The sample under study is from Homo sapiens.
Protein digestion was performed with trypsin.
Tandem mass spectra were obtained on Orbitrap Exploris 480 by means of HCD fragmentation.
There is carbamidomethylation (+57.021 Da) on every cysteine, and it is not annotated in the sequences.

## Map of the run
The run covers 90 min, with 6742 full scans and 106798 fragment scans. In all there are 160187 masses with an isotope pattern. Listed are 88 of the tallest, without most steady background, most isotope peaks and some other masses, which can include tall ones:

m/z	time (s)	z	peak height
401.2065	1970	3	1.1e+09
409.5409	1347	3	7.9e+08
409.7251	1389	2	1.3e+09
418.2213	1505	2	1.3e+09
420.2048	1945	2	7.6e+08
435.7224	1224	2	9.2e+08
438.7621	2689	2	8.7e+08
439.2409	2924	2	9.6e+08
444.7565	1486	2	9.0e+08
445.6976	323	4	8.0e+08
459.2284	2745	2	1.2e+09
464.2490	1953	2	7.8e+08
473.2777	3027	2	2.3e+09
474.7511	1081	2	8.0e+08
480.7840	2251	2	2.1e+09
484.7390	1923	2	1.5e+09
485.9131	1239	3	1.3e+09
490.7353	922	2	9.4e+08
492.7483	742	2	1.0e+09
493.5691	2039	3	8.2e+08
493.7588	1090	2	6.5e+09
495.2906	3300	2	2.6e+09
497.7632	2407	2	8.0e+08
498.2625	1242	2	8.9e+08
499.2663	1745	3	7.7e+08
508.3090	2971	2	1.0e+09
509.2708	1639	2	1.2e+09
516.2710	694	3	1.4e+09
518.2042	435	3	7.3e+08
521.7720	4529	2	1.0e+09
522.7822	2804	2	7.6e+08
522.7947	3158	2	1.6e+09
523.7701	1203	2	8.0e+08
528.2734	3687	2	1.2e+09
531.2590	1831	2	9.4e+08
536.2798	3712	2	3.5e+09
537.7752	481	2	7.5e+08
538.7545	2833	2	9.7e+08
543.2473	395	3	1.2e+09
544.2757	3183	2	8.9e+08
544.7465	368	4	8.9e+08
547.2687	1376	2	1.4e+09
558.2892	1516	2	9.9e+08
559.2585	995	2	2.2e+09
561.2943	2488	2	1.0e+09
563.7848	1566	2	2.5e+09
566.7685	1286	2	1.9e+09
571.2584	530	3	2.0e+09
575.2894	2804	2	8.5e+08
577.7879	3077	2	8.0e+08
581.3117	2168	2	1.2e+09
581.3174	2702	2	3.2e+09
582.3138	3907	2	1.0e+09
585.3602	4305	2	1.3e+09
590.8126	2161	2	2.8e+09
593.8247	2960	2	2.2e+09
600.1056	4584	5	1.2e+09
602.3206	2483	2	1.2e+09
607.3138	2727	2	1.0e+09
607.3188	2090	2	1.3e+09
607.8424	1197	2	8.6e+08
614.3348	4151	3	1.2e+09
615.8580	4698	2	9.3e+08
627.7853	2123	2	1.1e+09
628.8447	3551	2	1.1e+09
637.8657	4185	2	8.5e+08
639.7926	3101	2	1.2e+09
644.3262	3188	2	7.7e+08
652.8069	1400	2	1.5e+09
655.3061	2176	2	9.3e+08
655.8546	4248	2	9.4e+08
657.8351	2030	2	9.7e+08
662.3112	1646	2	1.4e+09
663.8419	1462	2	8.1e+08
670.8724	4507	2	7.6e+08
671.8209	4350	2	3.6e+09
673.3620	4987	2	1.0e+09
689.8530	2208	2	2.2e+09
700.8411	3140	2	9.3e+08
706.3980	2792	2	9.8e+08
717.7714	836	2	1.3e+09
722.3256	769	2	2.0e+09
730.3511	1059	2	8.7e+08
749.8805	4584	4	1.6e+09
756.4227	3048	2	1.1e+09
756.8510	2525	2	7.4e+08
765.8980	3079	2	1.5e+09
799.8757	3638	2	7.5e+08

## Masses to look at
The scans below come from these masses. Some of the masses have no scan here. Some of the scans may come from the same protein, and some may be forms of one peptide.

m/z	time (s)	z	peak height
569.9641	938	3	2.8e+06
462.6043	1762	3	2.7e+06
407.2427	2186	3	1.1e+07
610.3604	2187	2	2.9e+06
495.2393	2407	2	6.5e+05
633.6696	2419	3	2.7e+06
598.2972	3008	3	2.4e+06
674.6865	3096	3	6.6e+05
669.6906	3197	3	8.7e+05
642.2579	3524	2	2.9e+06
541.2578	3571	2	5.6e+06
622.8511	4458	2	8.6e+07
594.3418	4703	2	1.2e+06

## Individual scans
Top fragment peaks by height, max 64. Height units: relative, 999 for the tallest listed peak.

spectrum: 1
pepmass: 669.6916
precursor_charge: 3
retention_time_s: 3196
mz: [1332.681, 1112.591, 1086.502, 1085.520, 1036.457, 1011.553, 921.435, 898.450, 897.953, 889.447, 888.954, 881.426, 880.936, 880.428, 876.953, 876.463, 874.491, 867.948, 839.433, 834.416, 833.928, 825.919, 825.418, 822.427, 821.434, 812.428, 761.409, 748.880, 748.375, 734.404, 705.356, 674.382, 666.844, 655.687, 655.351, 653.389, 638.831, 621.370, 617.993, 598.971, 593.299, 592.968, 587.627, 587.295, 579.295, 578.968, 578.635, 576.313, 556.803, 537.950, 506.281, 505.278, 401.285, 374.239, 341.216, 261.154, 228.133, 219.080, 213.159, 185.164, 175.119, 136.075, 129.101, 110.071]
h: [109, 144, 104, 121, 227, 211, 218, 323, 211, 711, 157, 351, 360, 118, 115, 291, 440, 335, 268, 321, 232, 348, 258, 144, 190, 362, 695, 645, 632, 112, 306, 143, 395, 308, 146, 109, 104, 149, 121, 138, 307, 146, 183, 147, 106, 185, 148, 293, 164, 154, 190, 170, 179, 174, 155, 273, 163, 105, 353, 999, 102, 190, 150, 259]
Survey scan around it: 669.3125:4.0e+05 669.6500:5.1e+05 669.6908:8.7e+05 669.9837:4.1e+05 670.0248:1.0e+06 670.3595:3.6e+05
Top hit: IVQK[Carbamyl]YGYTHLSTGDLLR
Match probability: 0.90
Fragment annotation: 175.119 (y1 +R), 401.285 (y3 +LL), 674.382 (y6 +TGD), 761.409 (y7 +S), 874.491 (y8 +L), 1011.553 (y9 +H), 506.281 (y9 2+), 1112.591 (y10 +T), 556.803 (y10 2+), 1332.681 (y12 +GY), 666.844 (y12 2+), 748.375 (y13 2+ +Y), 833.928 (y14 2+ +K[Carbamyl]), 897.953 (y15 2+ +Q), 598.971 (y15 3+), 213.159 (b2 +IV), 341.216 (b3 +Q), 825.418 (y14-NH3 2+), 888.954 (y15-H2O 2+), 889.447 (y15-NH3 2+), 185.164 (a2), 228.133 (VQ internal), 110.071 (immonium H), 136.075 (immonium Y), 748.880 (y13 2+ isotope), 825.919 (y14-NH3 2+ isotope), 898.450 (y15 2+ isotope)

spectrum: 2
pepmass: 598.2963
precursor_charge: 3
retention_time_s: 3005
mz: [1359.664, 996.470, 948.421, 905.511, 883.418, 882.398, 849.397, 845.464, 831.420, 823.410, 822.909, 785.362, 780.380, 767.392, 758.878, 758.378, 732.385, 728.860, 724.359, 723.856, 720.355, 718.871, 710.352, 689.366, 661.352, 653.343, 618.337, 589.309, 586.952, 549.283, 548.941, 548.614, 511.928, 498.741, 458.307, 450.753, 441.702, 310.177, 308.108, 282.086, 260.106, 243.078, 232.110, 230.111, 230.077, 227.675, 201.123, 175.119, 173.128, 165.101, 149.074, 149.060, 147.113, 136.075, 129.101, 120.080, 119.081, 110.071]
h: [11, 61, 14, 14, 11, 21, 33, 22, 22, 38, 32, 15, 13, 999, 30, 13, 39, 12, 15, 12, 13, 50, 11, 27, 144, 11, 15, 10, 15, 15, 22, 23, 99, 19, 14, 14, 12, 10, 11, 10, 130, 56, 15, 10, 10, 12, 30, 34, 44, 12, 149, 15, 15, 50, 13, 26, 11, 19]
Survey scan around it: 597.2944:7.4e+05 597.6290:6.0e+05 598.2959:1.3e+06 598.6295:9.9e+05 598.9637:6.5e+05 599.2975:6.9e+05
Top hit: MQPDQQVVINCAIVR plus a sodium ion in place of a proton (+21.982 Da), site not determined
Match probability: 0.90
Fragment annotation: 175.119 (y1 +R), 458.307 (y4 +AIV), 618.337 (y5 +C), 732.385 (y6 +N), 845.464 (y7 +I), 718.871 (y12 2+), 767.392 (y13 2+ +P), 511.928 (y13 3+), 831.420 (y14 2+ +Q), 260.106 (b2 +MQ), 948.421 (b8), 710.352 (y12-NH3 2+), 758.878 (y13-NH3 2+), 822.909 (y14-NH3 2+), 243.078 (b2-NH3), 232.110 (a2), 823.410 (y14-NH3 2+ isotope)

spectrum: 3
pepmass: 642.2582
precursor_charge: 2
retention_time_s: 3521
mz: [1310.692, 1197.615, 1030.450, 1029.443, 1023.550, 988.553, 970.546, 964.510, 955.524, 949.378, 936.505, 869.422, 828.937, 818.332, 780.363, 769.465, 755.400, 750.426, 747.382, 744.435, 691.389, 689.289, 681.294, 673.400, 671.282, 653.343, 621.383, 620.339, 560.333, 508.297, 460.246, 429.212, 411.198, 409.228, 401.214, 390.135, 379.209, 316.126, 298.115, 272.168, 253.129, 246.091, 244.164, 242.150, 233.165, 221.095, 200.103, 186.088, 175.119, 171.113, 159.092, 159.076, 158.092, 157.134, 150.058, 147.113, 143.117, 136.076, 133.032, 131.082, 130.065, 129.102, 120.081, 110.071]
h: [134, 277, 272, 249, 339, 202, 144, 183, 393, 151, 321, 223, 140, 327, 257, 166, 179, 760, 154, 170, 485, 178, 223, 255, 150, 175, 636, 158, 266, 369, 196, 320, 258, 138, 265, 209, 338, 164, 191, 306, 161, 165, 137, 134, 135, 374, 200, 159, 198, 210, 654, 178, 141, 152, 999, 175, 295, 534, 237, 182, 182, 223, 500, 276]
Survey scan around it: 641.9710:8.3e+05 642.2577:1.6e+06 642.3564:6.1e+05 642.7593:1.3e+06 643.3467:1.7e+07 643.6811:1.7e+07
Top hit: SGGGGLMEEMNAM
Match probability: 0.99
Fragment annotation: 150.058 (y1 +M), 221.095 (y2 +A), 316.126 (b5), 429.212 (b6 +L), 689.289 (b8 +ME), 818.332 (b9 +E), 949.378 (b10 +M), 298.115 (b5-H2O), 411.198 (b6-H2O), 671.282 (b8-H2O), 401.214 (a6)

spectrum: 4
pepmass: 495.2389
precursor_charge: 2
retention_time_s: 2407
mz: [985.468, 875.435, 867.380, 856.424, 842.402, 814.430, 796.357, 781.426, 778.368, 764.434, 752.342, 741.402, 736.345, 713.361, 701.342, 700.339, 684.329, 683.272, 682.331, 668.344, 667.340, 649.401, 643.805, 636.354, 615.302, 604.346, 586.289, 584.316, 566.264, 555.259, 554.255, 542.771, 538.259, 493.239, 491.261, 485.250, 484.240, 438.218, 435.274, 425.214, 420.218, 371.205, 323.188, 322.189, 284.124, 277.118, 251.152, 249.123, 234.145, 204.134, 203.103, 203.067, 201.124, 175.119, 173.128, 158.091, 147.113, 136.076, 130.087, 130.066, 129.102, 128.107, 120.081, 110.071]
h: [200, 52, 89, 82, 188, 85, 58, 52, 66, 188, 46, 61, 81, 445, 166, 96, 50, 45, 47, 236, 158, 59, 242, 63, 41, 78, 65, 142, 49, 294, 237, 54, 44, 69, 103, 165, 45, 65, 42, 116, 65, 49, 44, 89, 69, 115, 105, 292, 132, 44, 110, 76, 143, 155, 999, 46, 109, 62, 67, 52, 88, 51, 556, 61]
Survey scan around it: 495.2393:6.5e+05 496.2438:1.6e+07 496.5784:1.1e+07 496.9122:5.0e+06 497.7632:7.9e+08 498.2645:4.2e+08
Top hit: FEEVYFR
Match probability: 0.99
Fragment annotation: 175.119 (y1 +R), 322.189 (y2 +F), 485.250 (y3 +Y), 584.316 (y4 +V), 713.361 (y5 +E), 842.402 (y6 +E), 277.118 (b2 +FE), 158.091 (y1-NH3), 249.123 (a2), 120.081 (immonium F), 136.076 (immonium Y)
Likely interfering peptide: IHAYSQLLESYR (3+, m/z 493.92): 251.152 (b2), 425.214 (y3), 554.255 (y4), 667.340 (y5), 700.339 (b6)

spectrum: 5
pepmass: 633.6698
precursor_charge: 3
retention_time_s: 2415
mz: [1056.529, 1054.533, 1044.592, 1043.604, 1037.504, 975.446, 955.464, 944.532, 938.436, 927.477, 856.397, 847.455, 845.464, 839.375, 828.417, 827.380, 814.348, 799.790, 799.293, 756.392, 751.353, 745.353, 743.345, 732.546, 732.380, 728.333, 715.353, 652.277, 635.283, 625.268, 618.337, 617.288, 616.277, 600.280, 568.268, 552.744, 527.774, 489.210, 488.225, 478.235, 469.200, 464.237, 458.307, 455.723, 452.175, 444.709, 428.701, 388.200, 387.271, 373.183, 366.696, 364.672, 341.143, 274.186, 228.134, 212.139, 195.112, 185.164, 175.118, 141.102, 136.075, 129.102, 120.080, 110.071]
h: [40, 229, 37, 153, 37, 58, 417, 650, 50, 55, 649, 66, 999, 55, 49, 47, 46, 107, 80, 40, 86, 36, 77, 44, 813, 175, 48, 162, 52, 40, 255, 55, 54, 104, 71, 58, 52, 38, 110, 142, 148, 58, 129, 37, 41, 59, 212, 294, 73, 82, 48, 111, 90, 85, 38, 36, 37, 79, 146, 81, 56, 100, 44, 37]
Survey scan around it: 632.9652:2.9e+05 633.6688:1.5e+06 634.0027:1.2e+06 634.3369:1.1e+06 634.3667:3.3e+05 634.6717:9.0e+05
Against scan 2, this peptide measures about 106.12 Da heavier. Shared peaks include that scan's y1, y4, y5, y6 and y7. Shifted by that mass: that scan's b8 to 1054.533 (b9 here).
Top hit: KMQPDQQVVINCAIVR
Match probability: 0.99
Fragment annotation: 175.118 (y1 +R), 274.186 (y2 +V), 387.271 (y3 +I), 458.307 (y4 +A), 618.337 (y5 +C), 732.380 (y6 +N), 366.696 (y6 2+), 845.464 (y7 +I), 944.532 (y8 +V), 1043.604 (y9 +V), 388.200 (b3 +KMQ), 600.280 (b5 +PD), 728.333 (b6 +Q), 364.672 (b6 2+), 856.397 (b7 +Q), 428.701 (b7 2+), 955.464 (b8 +V), 478.235 (b8 2+), 1054.533 (b9 +V), 527.774 (b9 2+), 715.353 (y6-NH3), 839.375 (b7-NH3), 938.436 (b8-NH3), 1037.504 (b9-NH3), 228.134 (QV internal), 341.143 (QPD internal), 469.200 (QPDQ internal), 568.268 (PDQQV internal)

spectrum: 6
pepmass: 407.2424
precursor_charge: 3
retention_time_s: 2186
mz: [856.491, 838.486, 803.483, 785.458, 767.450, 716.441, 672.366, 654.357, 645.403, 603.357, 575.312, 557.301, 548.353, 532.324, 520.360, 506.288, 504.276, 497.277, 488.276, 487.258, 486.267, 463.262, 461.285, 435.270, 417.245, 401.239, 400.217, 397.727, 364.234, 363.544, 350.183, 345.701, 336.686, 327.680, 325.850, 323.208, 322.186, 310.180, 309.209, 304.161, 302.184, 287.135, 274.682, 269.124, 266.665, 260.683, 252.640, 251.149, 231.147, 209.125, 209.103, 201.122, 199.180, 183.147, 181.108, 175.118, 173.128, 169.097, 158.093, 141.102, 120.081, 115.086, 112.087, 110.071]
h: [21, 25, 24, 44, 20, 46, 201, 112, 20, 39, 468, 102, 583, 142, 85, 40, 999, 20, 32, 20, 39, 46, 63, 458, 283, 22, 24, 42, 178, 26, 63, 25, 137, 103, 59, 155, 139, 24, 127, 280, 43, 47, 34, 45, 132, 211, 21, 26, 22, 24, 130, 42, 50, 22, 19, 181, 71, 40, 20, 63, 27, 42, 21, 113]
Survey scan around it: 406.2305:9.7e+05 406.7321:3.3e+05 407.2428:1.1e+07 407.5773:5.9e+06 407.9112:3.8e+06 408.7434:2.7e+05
Top hit: LIHALPASLER
Match probability: 0.99
Fragment annotation: 175.118 (y1 +R), 304.161 (y2 +E), 417.245 (y3 +L), 209.125 (y3 2+), 504.276 (y4 +S), 252.640 (y4 2+), 575.312 (y5 +A), 672.366 (y6 +P), 336.686 (y6 2+), 785.458 (y7 +L), 856.491 (y8 +A), 497.277 (y9 2+ +H), 364.234 (b3 +LIH), 435.270 (b4 +A), 548.353 (b5 +L), 274.682 (b5 2+), 645.403 (b6 +P), 323.208 (b6 2+), 716.441 (b7 +A), 803.483 (b8 +S), 158.093 (y1-NH3), 287.135 (y2-NH3), 400.217 (y3-NH3), 486.267 (y4-H2O), 557.301 (y5-H2O), 654.357 (y6-H2O), 327.680 (y6-H2O 2+), 488.276 (y9-H2O 2+), 199.180 (a2), 520.360 (a5), 401.239 (parent-H2O 3+), 141.102 (PA-CO internal), 169.097 (PA internal), 173.128 (SL-CO internal), 181.108 (HA-CO internal), 201.122 (SL internal), 209.103 (HA internal), 251.149 (IH internal), 322.186 (IHA internal), 110.071 (immonium H), 112.087 (immonium R-NH3)

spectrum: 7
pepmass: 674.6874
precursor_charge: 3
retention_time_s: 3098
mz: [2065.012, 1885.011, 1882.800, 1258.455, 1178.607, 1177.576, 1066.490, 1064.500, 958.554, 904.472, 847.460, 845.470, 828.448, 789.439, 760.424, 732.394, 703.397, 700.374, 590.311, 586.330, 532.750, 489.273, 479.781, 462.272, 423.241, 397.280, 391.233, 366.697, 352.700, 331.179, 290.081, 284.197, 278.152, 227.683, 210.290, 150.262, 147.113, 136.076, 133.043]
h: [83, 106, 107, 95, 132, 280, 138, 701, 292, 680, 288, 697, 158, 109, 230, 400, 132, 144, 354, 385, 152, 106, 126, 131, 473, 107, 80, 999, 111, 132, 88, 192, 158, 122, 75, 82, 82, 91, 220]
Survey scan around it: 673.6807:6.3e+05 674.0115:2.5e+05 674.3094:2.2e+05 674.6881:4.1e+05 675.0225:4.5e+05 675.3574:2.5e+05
Top hit: [Carbamyl]-HRPQVAIICGSGLGGLTDK
Match probability: 0.45
Fragment annotation: 147.113 (y1 +K), 590.311 (y6), 703.397 (y7 +L), 760.424 (y8 +G), 847.460 (y9 +S), 904.472 (y10 +G), 1064.500 (y11 +C), 532.750 (y11 2+), 1177.576 (y12 +I), 331.179 (b5 2+), 732.394 (b6 +A), 366.697 (b6 2+), 845.470 (b7 +I), 423.241 (b7 2+), 958.554 (b8 +I), 479.781 (b8 2+), 828.448 (b7-NH3), 284.197 (VAI internal), 397.280 (VAII internal), 133.043 (immonium C(cam))

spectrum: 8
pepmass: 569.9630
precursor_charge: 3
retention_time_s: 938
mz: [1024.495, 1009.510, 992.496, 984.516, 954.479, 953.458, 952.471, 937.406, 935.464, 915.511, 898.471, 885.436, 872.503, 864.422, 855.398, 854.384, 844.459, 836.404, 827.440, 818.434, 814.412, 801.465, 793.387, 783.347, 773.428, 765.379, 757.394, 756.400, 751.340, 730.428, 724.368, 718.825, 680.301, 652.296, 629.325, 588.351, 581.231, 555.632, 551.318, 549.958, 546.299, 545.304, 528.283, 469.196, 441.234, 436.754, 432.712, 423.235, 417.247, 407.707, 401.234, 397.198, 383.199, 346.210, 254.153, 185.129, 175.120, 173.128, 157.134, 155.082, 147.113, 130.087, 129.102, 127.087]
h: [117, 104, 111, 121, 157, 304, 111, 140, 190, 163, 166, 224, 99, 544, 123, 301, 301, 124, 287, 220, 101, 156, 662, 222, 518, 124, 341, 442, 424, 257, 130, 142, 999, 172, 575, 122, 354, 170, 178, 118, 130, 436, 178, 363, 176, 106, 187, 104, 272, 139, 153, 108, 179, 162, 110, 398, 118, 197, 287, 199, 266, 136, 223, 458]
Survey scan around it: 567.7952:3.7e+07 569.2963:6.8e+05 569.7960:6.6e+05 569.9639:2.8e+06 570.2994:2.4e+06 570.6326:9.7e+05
Top hit: ANHEEVLAAGK[Carbamyl]QAAQK
Match probability: 0.90
Fragment annotation: 147.113 (y1 +K), 346.210 (y3 +AQ), 417.247 (y4 +A), 545.304 (y5 +Q), 773.428 (y7 +GK[Carbamyl]), 844.459 (y8 +A), 915.511 (y9 +A), 581.231 (b5), 680.301 (b6 +V), 793.387 (b7 +L), 397.198 (b7 2+), 864.422 (b8 +A), 432.712 (b8 2+), 935.464 (b9 +A), 992.496 (b10 +G), 129.102 (y1-H2O), 130.087 (y1-NH3), 528.283 (y5-NH3), 756.400 (y7-NH3), 827.440 (y8-NH3), 898.471 (y9-NH3), 157.134 (LA-CO internal), 185.129 (LA internal)

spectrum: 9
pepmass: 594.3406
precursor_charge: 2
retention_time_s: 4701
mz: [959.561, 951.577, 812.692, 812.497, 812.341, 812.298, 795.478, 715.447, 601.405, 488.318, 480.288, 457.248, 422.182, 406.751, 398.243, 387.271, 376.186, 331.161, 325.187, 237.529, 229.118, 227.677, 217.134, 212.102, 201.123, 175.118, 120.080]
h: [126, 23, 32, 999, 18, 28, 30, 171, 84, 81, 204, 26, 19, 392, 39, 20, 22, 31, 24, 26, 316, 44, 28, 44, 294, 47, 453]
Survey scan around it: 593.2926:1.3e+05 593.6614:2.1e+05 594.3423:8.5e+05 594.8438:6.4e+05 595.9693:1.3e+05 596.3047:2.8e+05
Top hit: DLFPNLTVIR
Match probability: 0.99
Fragment annotation: 175.118 (y1 +R), 387.271 (y3 +VI), 488.318 (y4 +T), 601.405 (y5 +L), 715.447 (y6 +N), 812.497 (y7 +P), 406.751 (y7 2+), 959.561 (y8 +F), 480.288 (y8 2+), 229.118 (b2 +DL), 376.186 (b3 +F), 795.478 (y7-NH3), 398.243 (y7-NH3 2+), 201.123 (a2), 212.102 (PN internal), 325.187 (PNL internal), 120.080 (immonium F)

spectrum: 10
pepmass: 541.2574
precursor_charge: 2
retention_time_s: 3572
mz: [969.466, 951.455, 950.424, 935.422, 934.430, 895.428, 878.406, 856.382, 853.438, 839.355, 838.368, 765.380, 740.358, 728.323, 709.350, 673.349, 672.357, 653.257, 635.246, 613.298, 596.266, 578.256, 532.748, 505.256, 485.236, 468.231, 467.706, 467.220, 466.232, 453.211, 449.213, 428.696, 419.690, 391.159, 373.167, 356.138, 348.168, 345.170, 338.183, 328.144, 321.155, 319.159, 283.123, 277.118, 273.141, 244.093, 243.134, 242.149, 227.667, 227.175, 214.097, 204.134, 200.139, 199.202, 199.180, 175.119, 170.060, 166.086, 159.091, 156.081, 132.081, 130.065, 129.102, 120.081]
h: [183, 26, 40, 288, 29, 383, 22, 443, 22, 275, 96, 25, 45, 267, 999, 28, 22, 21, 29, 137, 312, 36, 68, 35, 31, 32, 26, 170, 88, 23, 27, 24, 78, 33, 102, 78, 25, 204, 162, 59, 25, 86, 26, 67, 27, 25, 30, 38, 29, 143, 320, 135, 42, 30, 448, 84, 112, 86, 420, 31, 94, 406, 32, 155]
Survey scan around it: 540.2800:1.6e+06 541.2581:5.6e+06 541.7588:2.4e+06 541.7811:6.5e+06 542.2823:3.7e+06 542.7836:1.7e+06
Top hit: WWLEEYR
Match probability: 0.99
Fragment annotation: 175.119 (y1 +R), 338.183 (y2 +Y), 467.220 (y3 +E), 596.266 (y4 +E), 709.350 (y5 +L), 895.428 (y6 +W), 373.167 (b2 +WW), 321.155 (y2-NH3), 449.213 (y3-H2O), 578.256 (y4-H2O), 878.406 (y6-NH3), 345.170 (a2), 532.748 (parent-NH3 2+), 159.091 (immonium W)

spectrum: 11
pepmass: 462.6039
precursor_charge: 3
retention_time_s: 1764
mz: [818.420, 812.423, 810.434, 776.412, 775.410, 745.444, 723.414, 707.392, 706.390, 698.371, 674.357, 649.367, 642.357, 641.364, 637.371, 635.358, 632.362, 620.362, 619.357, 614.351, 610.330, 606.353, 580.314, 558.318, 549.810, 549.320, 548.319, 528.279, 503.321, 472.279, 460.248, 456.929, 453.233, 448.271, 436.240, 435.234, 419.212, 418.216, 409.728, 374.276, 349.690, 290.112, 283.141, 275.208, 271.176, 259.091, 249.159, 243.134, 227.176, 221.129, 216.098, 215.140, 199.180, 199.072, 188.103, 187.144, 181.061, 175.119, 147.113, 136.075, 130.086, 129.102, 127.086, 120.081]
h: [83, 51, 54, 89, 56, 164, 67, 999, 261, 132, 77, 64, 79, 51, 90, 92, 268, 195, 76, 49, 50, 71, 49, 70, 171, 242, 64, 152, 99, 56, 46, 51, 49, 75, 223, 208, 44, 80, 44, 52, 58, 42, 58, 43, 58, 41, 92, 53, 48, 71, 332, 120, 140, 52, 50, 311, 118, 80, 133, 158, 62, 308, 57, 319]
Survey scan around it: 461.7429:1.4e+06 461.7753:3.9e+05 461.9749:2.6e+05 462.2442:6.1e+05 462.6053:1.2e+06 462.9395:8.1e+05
Top hit: VK[Carbamyl]QELLEEVKK
Match probability: 0.45
Next best: [Carbamyl]-VKQELLEEVKK (prob. 0.45)
Fragment annotation, assuming the first: 147.113 (y1 +K), 275.208 (y2 +K), 374.276 (y3 +V), 503.321 (y4 +E), 632.362 (y5 +E), 745.444 (y6 +L), 558.318 (y9 2+ +QEL), 271.176 (b2 +VK[Carbamyl]), 528.279 (b4 +QE), 641.364 (b5 +L), 129.102 (y1-H2O), 130.086 (y1-NH3), 614.351 (y5-H2O), 549.320 (y9-H2O 2+), 549.810 (y9-NH3 2+), 635.358 (y10-NH3 2+), 127.086 (b2-H2O 2+), 456.929 (parent-NH3 3+)

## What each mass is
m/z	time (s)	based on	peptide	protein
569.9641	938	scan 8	ANHEEVLAAGK[Carbamyl]QAAQK	PNP
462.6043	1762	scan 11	VK[Carbamyl]QELLEEVKK (site uncertain)	VASP
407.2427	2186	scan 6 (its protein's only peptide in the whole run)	LIHALPASLER	FPR1 (rests on one peptide)
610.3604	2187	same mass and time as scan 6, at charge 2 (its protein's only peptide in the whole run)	LIHALPASLER	FPR1 (rests on one peptide)
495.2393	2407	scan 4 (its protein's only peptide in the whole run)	FEEVYFR	IL17RA (rests on one peptide)
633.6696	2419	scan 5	KMQPDQQVVINCAIVR	VASP
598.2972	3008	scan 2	MQPDQQVVINCAIVR + a sodium ion in place of a proton (+21.982 Da) (site open)	VASP
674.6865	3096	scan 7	[Carbamyl]-HRPQVAIICGSGLGGLTDK (only a guess)	PNP, if the peptide is right
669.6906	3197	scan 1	IVQK[Carbamyl]YGYTHLSTGDLLR	AK1
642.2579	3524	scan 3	SGGGGLMEEMNAM	VASP
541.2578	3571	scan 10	WWLEEYR	GBE1
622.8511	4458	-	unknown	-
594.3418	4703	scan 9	DLFPNLTVIR	INSR (or a close relative)

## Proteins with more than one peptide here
- Scans 2, 3, 5 and 11: 4 peptides of Vasodilator-stimulated phosphoprotein (VASP, P50552). These scans cover residues 53-68, 258-270 and 347-357 of its 380 residues.